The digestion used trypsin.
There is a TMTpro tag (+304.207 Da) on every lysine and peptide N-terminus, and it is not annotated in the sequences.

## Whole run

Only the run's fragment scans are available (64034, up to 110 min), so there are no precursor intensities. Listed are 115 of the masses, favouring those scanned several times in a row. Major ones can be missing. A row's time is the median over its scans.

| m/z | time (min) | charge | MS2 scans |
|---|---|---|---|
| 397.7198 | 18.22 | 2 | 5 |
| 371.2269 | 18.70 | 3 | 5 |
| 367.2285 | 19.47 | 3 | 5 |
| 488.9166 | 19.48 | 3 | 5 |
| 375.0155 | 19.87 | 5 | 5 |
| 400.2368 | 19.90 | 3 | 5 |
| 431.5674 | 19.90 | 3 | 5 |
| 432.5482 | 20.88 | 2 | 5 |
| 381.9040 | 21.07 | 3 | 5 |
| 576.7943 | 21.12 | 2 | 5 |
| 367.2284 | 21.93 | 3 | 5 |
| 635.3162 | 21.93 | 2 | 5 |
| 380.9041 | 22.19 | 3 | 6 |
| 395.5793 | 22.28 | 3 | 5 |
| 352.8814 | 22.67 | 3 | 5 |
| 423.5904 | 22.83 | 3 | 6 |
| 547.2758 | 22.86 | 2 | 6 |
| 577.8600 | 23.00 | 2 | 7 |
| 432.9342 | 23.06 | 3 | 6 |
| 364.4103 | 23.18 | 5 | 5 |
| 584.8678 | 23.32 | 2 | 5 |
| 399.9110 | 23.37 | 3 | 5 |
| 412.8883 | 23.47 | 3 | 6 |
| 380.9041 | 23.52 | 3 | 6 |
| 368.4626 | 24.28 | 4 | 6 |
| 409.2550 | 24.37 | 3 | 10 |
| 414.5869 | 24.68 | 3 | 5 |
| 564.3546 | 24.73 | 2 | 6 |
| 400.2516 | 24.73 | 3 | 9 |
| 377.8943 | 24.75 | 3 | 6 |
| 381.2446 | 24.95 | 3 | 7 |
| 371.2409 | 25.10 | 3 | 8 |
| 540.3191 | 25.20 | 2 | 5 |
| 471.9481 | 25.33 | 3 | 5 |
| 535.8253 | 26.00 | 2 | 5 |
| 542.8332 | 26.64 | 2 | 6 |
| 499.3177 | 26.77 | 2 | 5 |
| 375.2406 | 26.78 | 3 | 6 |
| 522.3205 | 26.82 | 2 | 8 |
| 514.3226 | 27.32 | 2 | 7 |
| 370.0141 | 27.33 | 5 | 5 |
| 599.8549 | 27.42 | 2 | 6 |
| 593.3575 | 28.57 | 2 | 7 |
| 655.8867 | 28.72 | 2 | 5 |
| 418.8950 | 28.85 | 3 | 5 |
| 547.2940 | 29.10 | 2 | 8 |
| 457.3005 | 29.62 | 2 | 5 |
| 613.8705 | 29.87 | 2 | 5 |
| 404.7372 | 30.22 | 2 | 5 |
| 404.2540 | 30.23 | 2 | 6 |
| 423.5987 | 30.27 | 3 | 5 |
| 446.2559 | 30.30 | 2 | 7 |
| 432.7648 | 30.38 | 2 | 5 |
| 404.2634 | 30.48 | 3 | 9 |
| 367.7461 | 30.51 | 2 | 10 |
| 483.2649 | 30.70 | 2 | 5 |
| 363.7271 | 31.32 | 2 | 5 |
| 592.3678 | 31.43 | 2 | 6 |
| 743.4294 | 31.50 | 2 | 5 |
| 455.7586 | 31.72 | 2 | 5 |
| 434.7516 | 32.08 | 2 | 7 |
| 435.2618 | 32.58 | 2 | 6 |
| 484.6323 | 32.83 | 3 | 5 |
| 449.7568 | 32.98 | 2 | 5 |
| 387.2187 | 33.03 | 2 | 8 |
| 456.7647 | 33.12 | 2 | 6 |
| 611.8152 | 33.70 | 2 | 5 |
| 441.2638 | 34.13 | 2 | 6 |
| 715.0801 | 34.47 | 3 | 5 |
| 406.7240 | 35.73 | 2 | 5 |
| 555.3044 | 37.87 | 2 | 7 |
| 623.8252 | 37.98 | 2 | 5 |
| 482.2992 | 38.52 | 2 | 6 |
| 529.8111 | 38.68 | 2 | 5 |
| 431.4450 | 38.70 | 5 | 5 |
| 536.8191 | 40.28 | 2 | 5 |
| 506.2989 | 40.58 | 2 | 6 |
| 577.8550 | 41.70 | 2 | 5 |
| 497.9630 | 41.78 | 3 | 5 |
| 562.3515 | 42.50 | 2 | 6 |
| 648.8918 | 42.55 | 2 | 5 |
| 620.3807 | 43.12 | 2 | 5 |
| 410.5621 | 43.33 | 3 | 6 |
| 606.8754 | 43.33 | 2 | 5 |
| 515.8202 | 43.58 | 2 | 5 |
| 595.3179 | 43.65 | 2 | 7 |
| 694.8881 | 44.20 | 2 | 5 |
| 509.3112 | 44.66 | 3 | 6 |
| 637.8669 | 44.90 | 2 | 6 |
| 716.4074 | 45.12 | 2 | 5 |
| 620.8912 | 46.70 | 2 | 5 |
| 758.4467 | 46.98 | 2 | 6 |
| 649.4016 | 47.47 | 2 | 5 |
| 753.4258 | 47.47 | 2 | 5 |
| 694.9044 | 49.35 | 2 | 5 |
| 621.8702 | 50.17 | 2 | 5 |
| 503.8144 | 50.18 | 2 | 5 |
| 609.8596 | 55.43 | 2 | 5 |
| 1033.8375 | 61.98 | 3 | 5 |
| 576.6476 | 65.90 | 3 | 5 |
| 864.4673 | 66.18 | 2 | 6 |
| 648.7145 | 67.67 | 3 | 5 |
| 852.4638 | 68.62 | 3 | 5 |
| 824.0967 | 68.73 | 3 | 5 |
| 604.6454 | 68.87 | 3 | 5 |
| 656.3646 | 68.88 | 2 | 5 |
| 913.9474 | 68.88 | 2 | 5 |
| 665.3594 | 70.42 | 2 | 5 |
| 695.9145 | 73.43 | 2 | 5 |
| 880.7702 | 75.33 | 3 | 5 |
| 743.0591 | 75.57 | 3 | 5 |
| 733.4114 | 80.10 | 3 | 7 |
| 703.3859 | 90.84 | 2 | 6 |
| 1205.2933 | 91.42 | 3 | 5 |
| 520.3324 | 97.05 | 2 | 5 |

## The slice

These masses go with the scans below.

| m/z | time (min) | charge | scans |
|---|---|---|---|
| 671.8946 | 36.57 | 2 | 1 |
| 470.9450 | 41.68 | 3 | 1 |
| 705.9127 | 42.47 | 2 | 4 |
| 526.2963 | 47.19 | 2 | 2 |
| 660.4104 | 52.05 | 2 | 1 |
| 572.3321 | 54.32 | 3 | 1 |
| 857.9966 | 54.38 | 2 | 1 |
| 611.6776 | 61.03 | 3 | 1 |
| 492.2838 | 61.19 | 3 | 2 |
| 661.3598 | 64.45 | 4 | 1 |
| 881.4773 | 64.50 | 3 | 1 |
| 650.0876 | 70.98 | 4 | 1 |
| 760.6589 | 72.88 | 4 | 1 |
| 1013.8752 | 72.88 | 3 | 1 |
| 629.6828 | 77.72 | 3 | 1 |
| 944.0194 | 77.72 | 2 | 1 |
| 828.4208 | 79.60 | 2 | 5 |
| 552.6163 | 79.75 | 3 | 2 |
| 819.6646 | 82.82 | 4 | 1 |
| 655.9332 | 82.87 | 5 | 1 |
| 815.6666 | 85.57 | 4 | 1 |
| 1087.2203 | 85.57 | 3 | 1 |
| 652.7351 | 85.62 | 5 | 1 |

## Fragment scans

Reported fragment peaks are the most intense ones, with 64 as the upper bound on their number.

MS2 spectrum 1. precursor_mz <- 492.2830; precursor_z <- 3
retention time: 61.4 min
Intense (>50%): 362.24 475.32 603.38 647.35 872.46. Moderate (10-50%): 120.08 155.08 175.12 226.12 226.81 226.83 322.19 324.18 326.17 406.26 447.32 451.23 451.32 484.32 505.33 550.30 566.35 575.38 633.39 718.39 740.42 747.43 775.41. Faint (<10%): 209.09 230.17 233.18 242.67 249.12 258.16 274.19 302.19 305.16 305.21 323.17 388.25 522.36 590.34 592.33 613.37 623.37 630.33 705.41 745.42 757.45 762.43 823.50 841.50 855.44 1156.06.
Candidate: GLQPGAPVEFR [confident]
Fragment matches:
  175.12 y1
  322.19 y2
  451.23 y3
  226.12 y3^2
  550.30 y4
  647.35 y5
  324.18 y5^2
  718.39 y6
  775.41 y7
  872.46 y8
  362.24 b1
  475.32 b2
  603.38 b3
  757.45 b5
  305.16 y2-NH3
  630.33 y5-NH3
  855.44 y8-NH3
  740.42 b5-NH3
  447.32 a2
  575.38 a3
  155.08 internal PG
  323.17 internal PGAP
  326.17 internal PVE
  120.08 imm F
  305.21 intact tag
Further peaks fit a co-eluting peptide: TVQNLEPIVR (3+, m/z 491.63): y2 274.19, y4 484.32, b2 505.33, y5 613.37, b3 633.39, b4 747.43

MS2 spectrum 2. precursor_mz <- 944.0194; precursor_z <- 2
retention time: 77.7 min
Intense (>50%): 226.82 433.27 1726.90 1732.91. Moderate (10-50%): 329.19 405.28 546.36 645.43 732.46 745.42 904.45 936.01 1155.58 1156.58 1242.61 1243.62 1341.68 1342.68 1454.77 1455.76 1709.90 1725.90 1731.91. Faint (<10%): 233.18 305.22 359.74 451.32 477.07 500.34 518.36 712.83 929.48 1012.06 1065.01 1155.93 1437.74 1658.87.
Candidate: QIVSPEQVLMEGPR [fairly confident]
Fragment matches:
  329.19 y3
  929.48 y8
  1155.58 y10
  1242.61 y11
  1341.68 y12
  1454.77 y13
  433.27 b1
  546.36 b2
  645.43 b3
  732.46 b4
  1437.74 y13-NH3
  405.28 a1
  518.36 a2
  305.22 intact tag
  1243.62 y11 M+1
  1342.68 y12 M+1

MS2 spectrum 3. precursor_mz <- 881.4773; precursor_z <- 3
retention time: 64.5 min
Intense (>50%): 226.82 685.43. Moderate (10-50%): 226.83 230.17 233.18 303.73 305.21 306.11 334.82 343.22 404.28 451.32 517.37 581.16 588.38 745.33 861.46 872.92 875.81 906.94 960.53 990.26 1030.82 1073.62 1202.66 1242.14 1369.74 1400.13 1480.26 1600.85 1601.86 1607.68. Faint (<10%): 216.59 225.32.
Candidate: VINDDVIEAGQGFGTHPHK [confident]
Fragment matches:
  451.32 y1
  588.38 y2
  685.43 y3
  343.22 y3^2
  1369.74 y10
  404.28 b1
  517.37 b2
  861.46 b5
  960.53 b6
  1073.62 b7
  1202.66 b8
  305.21 intact tag

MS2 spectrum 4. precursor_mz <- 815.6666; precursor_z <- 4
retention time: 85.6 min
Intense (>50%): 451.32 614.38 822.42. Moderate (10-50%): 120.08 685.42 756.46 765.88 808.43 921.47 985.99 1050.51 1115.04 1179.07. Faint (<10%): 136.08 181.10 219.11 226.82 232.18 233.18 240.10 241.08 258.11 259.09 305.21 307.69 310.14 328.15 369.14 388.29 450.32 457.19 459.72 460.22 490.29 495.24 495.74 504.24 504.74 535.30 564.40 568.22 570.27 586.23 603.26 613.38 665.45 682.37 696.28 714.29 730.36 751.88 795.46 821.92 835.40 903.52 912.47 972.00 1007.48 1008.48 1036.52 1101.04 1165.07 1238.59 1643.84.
Candidate: TEFLFMDRDALPTEEEQFAAYK [confident]
Fragment matches:
  451.32 y1
  614.38 y2
  307.69 y2^2
  685.42 y3
  756.46 y4
  903.52 y5
  535.30 b2
  682.37 b3
  795.46 b4
  730.36 b9^2
  765.88 b10^2
  1643.84 b11
  822.42 b11^2
  921.47 b13^2
  985.99 b14^2
  1050.51 b15^2
  1115.04 b16^2
  1179.07 b17^2
  912.47 b13-H2O^2
  219.11 internal FA
  240.10 internal EQ-H2O
  241.08 internal EE-H2O
  258.11 internal EQ
  259.09 internal EE
  310.14 internal PTE-H2O
  328.15 internal PTE
  457.19 internal PTEE
  586.23 internal PTEEE
  714.29 internal PTEEEQ
  120.08 imm F
  136.08 imm Y
  305.21 intact tag

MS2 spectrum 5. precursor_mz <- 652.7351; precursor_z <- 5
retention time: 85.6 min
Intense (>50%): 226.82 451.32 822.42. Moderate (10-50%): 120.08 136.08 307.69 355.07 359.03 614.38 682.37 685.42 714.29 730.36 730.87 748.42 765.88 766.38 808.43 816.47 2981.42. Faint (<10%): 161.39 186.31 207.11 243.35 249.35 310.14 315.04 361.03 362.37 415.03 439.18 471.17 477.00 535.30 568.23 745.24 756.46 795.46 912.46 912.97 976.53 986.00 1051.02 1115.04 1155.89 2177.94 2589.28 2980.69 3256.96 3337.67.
Same neutral mass as scan 4, in a different charge state and at about the same time. Recurring here: that scan's b11^2, b14^2, b16^2, y1, y2, y2^2, y3 and y4.
Candidate: TEFLFMDRDALPTEEEQFAAYK [confident]
Fragment matches:
  451.32 y1
  614.38 y2
  307.69 y2^2
  685.42 y3
  756.46 y4
  535.30 b2
  682.37 b3
  795.46 b4
  730.36 b9^2
  765.88 b10^2
  822.42 b11^2
  986.00 b14^2
  1115.04 b16^2
  912.46 b13-H2O^2
  912.97 b13-NH3^2
  714.29 internal PTEEEQ
  120.08 imm F
  136.08 imm Y
  730.87 b9^2 M+1
  766.38 b10^2 M+1

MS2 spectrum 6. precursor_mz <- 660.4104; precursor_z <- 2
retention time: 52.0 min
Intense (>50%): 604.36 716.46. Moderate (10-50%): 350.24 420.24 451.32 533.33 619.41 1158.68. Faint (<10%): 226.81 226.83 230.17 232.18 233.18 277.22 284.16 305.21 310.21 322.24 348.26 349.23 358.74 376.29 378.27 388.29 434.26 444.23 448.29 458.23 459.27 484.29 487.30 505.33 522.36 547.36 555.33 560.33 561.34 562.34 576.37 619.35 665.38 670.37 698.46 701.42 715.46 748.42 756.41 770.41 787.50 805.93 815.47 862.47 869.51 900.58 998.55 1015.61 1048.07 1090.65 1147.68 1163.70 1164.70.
Candidate: DLAPPAK [confident]
Fragment matches:
  451.32 y1
  522.36 y2
  619.41 y3
  716.46 y4
  358.74 y4^2
  787.50 y5
  900.58 y6
  420.24 b1
  533.33 b2
  604.36 b3
  701.42 b4
  869.51 b6
  698.46 y4-H2O
  505.33 a2
  576.37 a3
  305.21 intact tag

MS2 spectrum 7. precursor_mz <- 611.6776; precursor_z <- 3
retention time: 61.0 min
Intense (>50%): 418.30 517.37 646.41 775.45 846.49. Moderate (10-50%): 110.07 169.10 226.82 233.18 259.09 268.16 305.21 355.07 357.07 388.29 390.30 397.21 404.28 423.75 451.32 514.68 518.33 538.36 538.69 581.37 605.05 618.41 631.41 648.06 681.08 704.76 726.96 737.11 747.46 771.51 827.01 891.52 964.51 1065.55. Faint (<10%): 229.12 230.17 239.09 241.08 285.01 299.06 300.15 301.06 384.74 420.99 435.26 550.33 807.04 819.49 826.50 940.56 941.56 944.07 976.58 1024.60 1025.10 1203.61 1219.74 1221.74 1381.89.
Candidate: VNIHTGEVEVIYR [confident]
Fragment matches:
  550.33 y4
  964.51 y8
  1065.55 y9
  404.28 b1
  518.33 b2
  631.41 b3
  384.74 b4^2
  435.26 b5^2
  110.07 imm H
  305.21 intact tag

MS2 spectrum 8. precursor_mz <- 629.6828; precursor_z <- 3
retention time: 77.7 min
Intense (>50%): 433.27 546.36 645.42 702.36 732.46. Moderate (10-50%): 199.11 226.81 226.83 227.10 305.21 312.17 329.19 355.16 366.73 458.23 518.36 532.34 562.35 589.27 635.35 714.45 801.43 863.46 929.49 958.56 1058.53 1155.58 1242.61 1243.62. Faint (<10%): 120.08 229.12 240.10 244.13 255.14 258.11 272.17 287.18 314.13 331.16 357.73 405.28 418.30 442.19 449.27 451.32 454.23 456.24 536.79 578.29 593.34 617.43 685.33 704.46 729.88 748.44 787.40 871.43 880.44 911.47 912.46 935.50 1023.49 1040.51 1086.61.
Same neutral mass as scan 2, at another charge and at about the same time. The peaks in common include scan 2's b1, b2, b3, b4, y3, y8, y10 and y11.
Candidate: QIVSPEQVLMEGPR [confident]
Fragment matches:
  272.17 y2
  329.19 y3
  458.23 y4
  589.27 y5
  702.36 y6
  801.43 y7
  929.49 y8
  1058.53 y9
  1155.58 y10
  578.29 y10^2
  1242.61 y11
  433.27 b1
  546.36 b2
  645.42 b3
  732.46 b4
  958.56 b6
  1086.61 b7
  255.14 y2-NH3
  312.17 y3-NH3
  685.33 y6-NH3
  911.47 y8-H2O
  912.46 y8-NH3
  456.24 y8-H2O^2
  1040.51 y9-H2O
  714.45 b4-H2O
  405.28 a1
  518.36 a2
  617.43 a3
  704.46 a4
  199.11 internal PE-CO
  227.10 internal PE
  240.10 internal EQ-H2O
  258.11 internal EQ
  314.13 internal SPE
  355.16 internal PEQ
  442.19 internal SPEQ
  454.23 internal PEQV
  305.21 intact tag
  1243.62 y11 M+1

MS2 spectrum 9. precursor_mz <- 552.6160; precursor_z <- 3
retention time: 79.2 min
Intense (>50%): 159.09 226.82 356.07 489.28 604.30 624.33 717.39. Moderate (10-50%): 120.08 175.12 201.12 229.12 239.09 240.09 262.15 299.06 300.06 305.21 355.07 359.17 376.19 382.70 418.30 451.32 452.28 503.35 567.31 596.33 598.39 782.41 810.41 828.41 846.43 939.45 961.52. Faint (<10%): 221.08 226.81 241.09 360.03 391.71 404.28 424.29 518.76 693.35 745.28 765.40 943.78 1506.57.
Candidate: FN[Deamidated]GWELDINSR [confident]
Fragment matches:
  175.12 y1
  262.15 y2
  376.19 y3
  489.28 y4
  604.30 y5
  717.39 y6
  846.43 y7
  452.28 b1
  567.31 b2
  624.33 b3
  810.41 b4
  939.45 b5
  359.17 y3-NH3
  828.41 y7-H2O
  424.29 a1
  596.33 a3
  782.41 a4
  201.12 internal LD-CO
  229.12 internal LD
  120.08 imm F
  159.09 imm W
  305.21 intact tag

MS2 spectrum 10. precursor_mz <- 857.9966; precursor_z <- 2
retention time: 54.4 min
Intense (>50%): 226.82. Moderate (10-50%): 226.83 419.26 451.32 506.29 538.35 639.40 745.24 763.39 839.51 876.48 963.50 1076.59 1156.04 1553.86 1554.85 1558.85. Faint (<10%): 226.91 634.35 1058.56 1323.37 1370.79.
Candidate: NSQEISLTSK [confident]
Fragment matches:
  451.32 y1
  538.35 y2
  639.40 y3
  839.51 y5
  419.26 b1
  506.29 b2
  634.35 b3
  763.39 b4
  876.48 b5
  963.50 b6
  1076.59 b7

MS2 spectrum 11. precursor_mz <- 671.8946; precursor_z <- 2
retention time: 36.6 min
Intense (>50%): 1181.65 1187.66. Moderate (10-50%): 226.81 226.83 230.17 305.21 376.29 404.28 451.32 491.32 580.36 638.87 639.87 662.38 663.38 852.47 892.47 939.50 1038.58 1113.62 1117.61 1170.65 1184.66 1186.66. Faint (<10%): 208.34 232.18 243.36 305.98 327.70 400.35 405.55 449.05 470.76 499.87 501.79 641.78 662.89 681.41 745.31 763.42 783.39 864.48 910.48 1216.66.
Candidate: VSGNTEK [confident]
Fragment matches:
  451.32 y1
  580.36 y2
  681.41 y3
  852.47 y5
  939.50 y6
  404.28 b1
  491.32 b2
  662.38 b4
  763.42 b5
  892.47 b6
  376.29 a1
  864.48 a6
  662.89 precursor-H2O^2
  663.38 precursor-NH3^2
  305.21 intact tag

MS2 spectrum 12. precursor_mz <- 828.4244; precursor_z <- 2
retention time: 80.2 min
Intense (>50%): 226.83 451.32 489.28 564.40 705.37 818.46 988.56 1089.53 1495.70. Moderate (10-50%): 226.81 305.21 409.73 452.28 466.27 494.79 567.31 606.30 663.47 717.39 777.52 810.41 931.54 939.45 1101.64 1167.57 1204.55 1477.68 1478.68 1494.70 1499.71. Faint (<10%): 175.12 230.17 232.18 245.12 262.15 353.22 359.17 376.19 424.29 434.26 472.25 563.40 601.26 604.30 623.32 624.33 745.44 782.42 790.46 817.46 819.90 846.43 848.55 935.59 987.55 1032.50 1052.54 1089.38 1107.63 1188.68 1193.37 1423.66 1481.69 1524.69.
Same neutral mass as scan 9, at another charge. Shared peaks include scan 9's b5, y1, y2, y3, y4, y5, y6 and y7.
Candidate: FN[Deamidated]GWELDINSR [confident]
Fragment matches:
  175.12 y1
  262.15 y2
  376.19 y3
  489.28 y4
  604.30 y5
  717.39 y6
  846.43 y7
  1032.50 y8
  1089.53 y9
  1204.55 y10
  452.28 b1
  567.31 b2
  624.33 b3
  810.41 b4
  939.45 b5
  1052.54 b6
  1167.57 b7
  245.12 y2-NH3
  359.17 y3-NH3
  472.25 y4-NH3
  424.29 a1
  782.42 a4
  819.90 precursor-NH3^2
  305.21 intact tag

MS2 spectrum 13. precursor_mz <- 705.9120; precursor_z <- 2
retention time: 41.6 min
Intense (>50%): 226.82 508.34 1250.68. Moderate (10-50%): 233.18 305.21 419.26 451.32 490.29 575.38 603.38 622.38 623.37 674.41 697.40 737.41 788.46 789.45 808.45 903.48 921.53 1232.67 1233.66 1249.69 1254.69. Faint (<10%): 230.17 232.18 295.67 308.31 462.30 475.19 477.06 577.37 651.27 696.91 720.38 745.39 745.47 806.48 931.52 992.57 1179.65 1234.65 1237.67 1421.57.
Candidate: NALANN[Deamidated]GK [confident]
Fragment matches:
  451.32 y1
  508.34 y2
  623.37 y3
  737.41 y4
  808.45 y5
  921.53 y6
  992.57 y7
  419.26 b1
  490.29 b2
  603.38 b3
  674.41 b4
  788.46 b5
  903.48 b6
  720.38 y4-NH3
  462.30 a2
  575.38 a3
  696.91 precursor-H2O^2
  697.40 precursor-NH3^2
  305.21 intact tag

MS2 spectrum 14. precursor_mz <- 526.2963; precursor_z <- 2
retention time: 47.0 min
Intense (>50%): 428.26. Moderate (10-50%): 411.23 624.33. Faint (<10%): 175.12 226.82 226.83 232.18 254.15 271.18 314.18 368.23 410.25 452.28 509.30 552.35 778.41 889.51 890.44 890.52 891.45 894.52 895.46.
Candidate: FGDPGVR [confident]
Fragment matches:
  175.12 y1
  428.26 y4
  452.28 b1
  509.30 b2
  624.33 b3
  778.41 b5
  314.18 y3-NH3
  410.25 y4-H2O
  411.23 y4-NH3
  254.15 internal PGV

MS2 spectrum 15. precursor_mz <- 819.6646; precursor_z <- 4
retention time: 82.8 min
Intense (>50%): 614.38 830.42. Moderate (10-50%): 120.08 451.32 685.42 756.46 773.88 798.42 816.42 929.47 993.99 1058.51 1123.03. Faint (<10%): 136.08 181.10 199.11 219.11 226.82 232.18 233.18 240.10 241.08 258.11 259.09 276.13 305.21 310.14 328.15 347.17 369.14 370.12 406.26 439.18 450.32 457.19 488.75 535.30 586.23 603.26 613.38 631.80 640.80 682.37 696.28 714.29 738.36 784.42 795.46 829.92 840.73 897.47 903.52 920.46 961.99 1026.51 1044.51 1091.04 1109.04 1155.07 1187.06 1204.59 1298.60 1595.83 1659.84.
Compared with scan 5, the neutral mass is about 15.99 Da heavier. Shared peaks include that scan's b2, b3, b4, y1, y2, y3 and y4. Shifted by that mass, divided by the ion's charge: scan 5's b9^2 to 738.36, b10^2 to 773.88, b11^2 to 830.42, b14^2 to 993.99, b16^2 to 1123.03.
Candidate: TEFLFM[Oxidation]DRDALPTEEEQFAAYK [confident]
Fragment matches:
  451.32 y1
  614.38 y2
  685.42 y3
  756.46 y4
  903.52 y5
  406.26 b1
  535.30 b2
  682.37 b3
  795.46 b4
  1204.59 b7
  738.36 b9^2
  773.88 b10^2
  1659.84 b11
  830.42 b11^2
  929.47 b13^2
  993.99 b14^2
  1058.51 b15^2
  1123.03 b16^2
  1187.06 b17^2
  1595.83 b11-CH4SO
  920.46 b13-H2O^2
  181.10 internal PT-H2O
  199.11 internal PT
  219.11 internal FA
  240.10 internal EQ-H2O
  241.08 internal EE-H2O
  258.11 internal EQ
  259.09 internal EE
  276.13 internal QF
  310.14 internal PTE-H2O
  328.15 internal PTE
  347.17 internal QFA
  457.19 internal PTEE
  586.23 internal PTEEE
  714.29 internal PTEEEQ
  120.08 imm F
  136.08 imm Y
  305.21 intact tag

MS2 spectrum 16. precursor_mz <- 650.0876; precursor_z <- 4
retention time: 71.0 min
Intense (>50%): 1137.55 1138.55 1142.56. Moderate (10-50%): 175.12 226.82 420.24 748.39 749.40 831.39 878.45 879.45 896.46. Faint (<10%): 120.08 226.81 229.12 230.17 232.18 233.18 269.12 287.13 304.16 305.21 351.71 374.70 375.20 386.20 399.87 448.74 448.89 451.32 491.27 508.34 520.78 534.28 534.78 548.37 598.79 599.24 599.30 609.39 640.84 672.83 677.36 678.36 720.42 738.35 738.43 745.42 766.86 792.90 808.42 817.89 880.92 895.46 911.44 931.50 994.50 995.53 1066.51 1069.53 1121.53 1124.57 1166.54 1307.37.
Candidate: HGDIFGHEFMGEVVETGK [confident]
Fragment matches:
  451.32 y1
  508.34 y2
  609.39 y3
  738.43 y4
  931.50 b6
  534.78 b7^2
  599.30 b8^2
  399.87 b8^3
  672.83 b9^2
  448.89 b9^3
  738.35 b10^2
  766.86 b11^2
  831.39 b12^2
  880.92 b13^2
  720.42 y4-H2O
  1069.53 y17-H2O^2
  120.08 imm F
  305.21 intact tag
Further peaks fit a co-eluting peptide: DAWAFVER (2+, m/z 649.35): y1 175.12, y2 304.16, b2 491.27, b3 677.36, b4 748.39, y7 878.45, b5 895.46

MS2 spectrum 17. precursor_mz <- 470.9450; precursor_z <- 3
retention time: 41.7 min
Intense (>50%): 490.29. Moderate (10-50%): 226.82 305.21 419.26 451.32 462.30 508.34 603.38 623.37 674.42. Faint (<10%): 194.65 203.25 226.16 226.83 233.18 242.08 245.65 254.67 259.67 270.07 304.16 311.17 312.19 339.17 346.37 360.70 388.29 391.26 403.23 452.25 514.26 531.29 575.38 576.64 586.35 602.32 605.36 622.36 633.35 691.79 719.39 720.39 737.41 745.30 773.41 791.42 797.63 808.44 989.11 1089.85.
Same neutral mass as scan 13, at another charge and at about the same time. The peaks in common include scan 13's b2, b3, b4, y1, y2, y3, y4 and y5.
Candidate: NALANN[Deamidated]GK [confident]
Fragment matches:
  451.32 y1
  226.16 y1^2
  508.34 y2
  254.67 y2^2
  623.37 y3
  312.19 y3^2
  737.41 y4
  808.44 y5
  419.26 b1
  490.29 b2
  603.38 b3
  674.42 b4
  605.36 y3-H2O
  720.39 y4-NH3
  360.70 y4-NH3^2
  791.42 y5-NH3
  586.35 b3-NH3
  391.26 a1
  462.30 a2
  575.38 a3
  305.21 intact tag

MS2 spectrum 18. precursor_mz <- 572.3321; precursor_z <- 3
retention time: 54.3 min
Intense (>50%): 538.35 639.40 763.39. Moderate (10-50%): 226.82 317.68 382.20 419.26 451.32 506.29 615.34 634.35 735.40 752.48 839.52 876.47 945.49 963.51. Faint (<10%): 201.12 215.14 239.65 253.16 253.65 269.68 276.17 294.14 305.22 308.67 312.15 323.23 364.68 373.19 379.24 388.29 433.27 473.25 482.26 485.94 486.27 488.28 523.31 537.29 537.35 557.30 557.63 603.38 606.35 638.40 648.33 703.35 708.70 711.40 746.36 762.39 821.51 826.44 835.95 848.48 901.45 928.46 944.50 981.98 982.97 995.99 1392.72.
The same neutral mass as scan 10, at another charge and at about the same time. Shared peaks include scan 10's b3, b4, b5, b6, y1, y2, y3 and y5.
Candidate: NSQEISLTSK [confident]
Fragment matches:
  451.32 y1
  538.35 y2
  269.68 y2^2
  639.40 y3
  752.48 y4
  839.52 y5
  419.26 b1
  506.29 b2
  634.35 b3
  763.39 b4
  876.47 b5
  963.51 b6
  821.51 y5-H2O
  488.28 b2-H2O
  746.36 b4-NH3
  945.49 b6-H2O
  606.35 a3
  735.40 a4
  848.48 a5
  201.12 internal IS
  215.14 internal LT
  305.22 intact tag

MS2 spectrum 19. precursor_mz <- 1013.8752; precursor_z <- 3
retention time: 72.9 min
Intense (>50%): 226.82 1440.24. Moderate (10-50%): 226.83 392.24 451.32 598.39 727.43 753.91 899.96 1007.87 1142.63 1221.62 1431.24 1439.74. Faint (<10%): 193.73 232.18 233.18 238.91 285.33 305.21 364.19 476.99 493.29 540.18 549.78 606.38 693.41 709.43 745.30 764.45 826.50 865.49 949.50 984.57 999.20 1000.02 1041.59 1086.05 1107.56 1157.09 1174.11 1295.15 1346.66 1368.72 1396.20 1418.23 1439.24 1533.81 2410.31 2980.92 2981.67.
Candidate: STLSATLAGREDYEVTGGTVEFK [confident]
Fragment matches:
  451.32 y1
  598.39 y2
  727.43 y3
  826.50 y4
  984.57 y6
  1041.59 y7
  1142.63 y8
  1533.81 y11
  1174.11 y19^2
  392.24 b1
  493.29 b2
  606.38 b3
  693.41 b4
  764.45 b5
  865.49 b6
  753.91 b12^2
  899.96 b14^2
  949.50 b15^2
  1000.02 b16^2
  1107.56 b19^2
  1157.09 b20^2
  1221.62 b21^2
  1295.15 b22^2
  709.43 y3-H2O
  1007.87 precursor-H2O^3
  305.21 intact tag

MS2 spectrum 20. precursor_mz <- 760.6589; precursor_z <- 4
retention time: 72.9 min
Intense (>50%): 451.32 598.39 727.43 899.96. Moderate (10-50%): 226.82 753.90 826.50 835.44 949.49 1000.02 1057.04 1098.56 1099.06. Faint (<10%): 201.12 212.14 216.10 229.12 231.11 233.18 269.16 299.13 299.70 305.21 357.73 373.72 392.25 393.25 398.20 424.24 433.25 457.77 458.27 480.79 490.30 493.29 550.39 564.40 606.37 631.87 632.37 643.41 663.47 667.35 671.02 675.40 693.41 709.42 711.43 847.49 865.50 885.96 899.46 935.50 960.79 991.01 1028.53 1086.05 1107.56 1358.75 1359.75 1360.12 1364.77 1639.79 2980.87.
Same neutral mass as scan 19, in a different charge state and at about the same time. Shared peaks include that scan's b14^2, b15^2, b16^2, b19^2, y1, y2, y3 and y4.
Candidate: STLSATLAGREDYEVTGGTVEFK [confident]
Fragment matches:
  451.32 y1
  598.39 y2
  299.70 y2^2
  727.43 y3
  826.50 y4
  392.25 b1
  493.29 b2
  606.37 b3
  693.41 b4
  865.50 b6
  631.87 b10^2
  753.90 b12^2
  835.44 b13^2
  899.96 b14^2
  949.49 b15^2
  1000.02 b16^2
  1028.53 b17^2
  1057.04 b18^2
  1107.56 b19^2
  709.42 y3-H2O
  675.40 b4-H2O
  847.49 b6-H2O
  991.01 b16-H2O^2
  1098.56 b19-H2O^2
  1099.06 b19-NH3^2
  201.12 internal LS
  216.10 internal TGG
  229.12 internal EV
  305.21 intact tag
  632.37 b10^2 M+1

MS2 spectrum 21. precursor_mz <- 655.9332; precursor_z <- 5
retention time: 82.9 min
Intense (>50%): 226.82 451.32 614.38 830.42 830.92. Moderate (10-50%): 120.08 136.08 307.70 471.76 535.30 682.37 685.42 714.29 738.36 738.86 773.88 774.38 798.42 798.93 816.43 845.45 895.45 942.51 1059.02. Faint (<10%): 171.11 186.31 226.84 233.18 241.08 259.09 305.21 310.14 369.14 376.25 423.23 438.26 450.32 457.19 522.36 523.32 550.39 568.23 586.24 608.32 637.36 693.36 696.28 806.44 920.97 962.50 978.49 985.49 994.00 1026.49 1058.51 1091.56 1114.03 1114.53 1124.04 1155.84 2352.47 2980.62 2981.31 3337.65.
The same neutral mass as scan 15, at another charge and at about the same time. The peaks in common include that scan's b9^2, b10^2, b11^2, b14^2, b15^2, y1, y2 and y3.
Candidate: TEFLFM[Oxidation]DRDALPTEEEQFAAYK [fairly confident]
Fragment matches:
  451.32 y1
  614.38 y2
  307.70 y2^2
  685.42 y3
  535.30 b2
  682.37 b3
  738.36 b9^2
  773.88 b10^2
  830.42 b11^2
  994.00 b14^2
  1058.51 b15^2
  920.97 b13-NH3^2
  1114.03 b16-H2O^2
  1114.53 b16-NH3^2
  241.08 internal EE-H2O
  259.09 internal EE
  457.19 internal PTEE
  586.24 internal PTEEE
  714.29 internal PTEEEQ
  120.08 imm F
  136.08 imm Y
  305.21 intact tag
  738.86 b9^2 M+1
  774.38 b10^2 M+1
  830.92 b11^2 M+1
  1059.02 b15^2 M+1

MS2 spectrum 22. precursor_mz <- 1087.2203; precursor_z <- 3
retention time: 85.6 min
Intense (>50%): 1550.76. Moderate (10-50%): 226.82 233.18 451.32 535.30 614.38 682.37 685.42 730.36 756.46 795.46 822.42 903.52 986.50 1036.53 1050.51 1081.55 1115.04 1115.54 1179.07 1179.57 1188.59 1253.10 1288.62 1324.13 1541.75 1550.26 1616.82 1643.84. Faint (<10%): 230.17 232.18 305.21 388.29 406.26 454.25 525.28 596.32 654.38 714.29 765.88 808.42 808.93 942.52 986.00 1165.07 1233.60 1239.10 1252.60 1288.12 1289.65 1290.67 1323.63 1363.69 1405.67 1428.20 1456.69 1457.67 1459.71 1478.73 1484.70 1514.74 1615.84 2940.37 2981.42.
The same neutral mass as scan 5, in a different charge state and at about the same time. Recurring here: scan 5's b10^2, b11^2, b14^2, b16^2, y1, y2, y3 and y4.
Candidate: TEFLFMDRDALPTEEEQFAAYK [confident]
Fragment matches:
  451.32 y1
  614.38 y2
  685.42 y3
  756.46 y4
  903.52 y5
  1616.82 y11
  1036.53 y15^2
  406.26 b1
  535.30 b2
  682.37 b3
  795.46 b4
  942.52 b5
  1188.59 b7
  1459.71 b9
  730.36 b9^2
  765.88 b10^2
  1643.84 b11
  822.42 b11^2
  986.00 b14^2
  1050.51 b15^2
  1115.04 b16^2
  1179.07 b17^2
  1252.60 b18^2
  1288.12 b19^2
  1323.63 b20^2
  654.38 a3
  1615.84 a11
  1081.55 precursor-NH3^3
  714.29 internal PTEEEQ
  305.21 intact tag
  986.50 b14^2 M+1
  1115.54 b16^2 M+1
  1179.57 b17^2 M+1
  1253.10 b18^2 M+1
  1288.62 b19^2 M+1
  1324.13 b20^2 M+1

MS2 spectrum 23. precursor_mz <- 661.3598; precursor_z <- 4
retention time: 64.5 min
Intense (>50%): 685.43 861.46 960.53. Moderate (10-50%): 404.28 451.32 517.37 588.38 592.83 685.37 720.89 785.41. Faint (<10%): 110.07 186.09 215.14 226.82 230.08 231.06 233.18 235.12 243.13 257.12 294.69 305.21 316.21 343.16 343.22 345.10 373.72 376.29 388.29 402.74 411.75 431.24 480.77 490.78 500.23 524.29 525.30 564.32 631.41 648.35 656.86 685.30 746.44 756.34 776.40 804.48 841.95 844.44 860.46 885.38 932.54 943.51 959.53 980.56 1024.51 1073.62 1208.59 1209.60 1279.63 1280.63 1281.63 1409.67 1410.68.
Same neutral mass as scan 3, at another charge and at about the same time. Shared peaks include that scan's b2, b5, b6, b7, y1, y2, y3 and y3^2.
Candidate: VINDDVIEAGQGFGTHPHK [confident]
Fragment matches:
  451.32 y1
  588.38 y2
  294.69 y2^2
  685.43 y3
  343.22 y3^2
  411.75 y4^2
  980.56 y6
  490.78 y6^2
  564.32 y7^2
  592.83 y8^2
  656.86 y9^2
  685.37 y10^2
  720.89 y11^2
  785.41 y12^2
  841.95 y13^2
  404.28 b1
  517.37 b2
  631.41 b3
  746.44 b4
  861.46 b5
  960.53 b6
  1073.62 b7
  804.48 y4-H2O
  648.35 y9-NH3^2
  776.40 y12-H2O^2
  844.44 b5-NH3
  943.51 b6-NH3
  376.29 a1
  932.54 a6
  186.09 internal GQ
  215.14 internal IE-CO
  230.08 internal ND
  231.06 internal DD
  235.12 internal HP
  243.13 internal IE
  257.12 internal AGQ
  343.16 internal IND
  345.10 internal NDD
  110.07 imm H
  305.21 intact tag

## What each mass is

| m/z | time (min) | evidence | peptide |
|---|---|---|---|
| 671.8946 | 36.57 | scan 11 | VSGNTEK |
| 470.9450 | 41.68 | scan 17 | NALANN[Deamidated]GK |
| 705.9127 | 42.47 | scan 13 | NALANN[Deamidated]GK |
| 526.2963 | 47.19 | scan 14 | FGDPGVR |
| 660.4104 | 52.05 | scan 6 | DLAPPAK |
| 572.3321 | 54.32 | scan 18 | NSQEISLTSK |
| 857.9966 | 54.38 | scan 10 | NSQEISLTSK |
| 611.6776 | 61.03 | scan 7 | VNIHTGEVEVIYR |
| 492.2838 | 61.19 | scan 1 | GLQPGAPVEFR |
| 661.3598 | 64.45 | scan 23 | VINDDVIEAGQGFGTHPHK |
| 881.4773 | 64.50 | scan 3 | VINDDVIEAGQGFGTHPHK |
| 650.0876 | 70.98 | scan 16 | HGDIFGHEFMGEVVETGK |
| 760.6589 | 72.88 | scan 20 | STLSATLAGREDYEVTGGTVEFK |
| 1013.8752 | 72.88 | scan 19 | STLSATLAGREDYEVTGGTVEFK |
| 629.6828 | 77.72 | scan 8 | QIVSPEQVLMEGPR |
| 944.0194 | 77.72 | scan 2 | QIVSPEQVLMEGPR |
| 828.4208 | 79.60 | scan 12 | FN[Deamidated]GWELDINSR |
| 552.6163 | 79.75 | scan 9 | FN[Deamidated]GWELDINSR |
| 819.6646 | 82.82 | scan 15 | TEFLFM[Oxidation]DRDALPTEEEQFAAYK |
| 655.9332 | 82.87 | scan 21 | TEFLFM[Oxidation]DRDALPTEEEQFAAYK |
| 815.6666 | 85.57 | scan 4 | TEFLFMDRDALPTEEEQFAAYK |
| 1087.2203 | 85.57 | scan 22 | TEFLFMDRDALPTEEEQFAAYK |
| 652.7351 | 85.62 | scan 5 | TEFLFMDRDALPTEEEQFAAYK |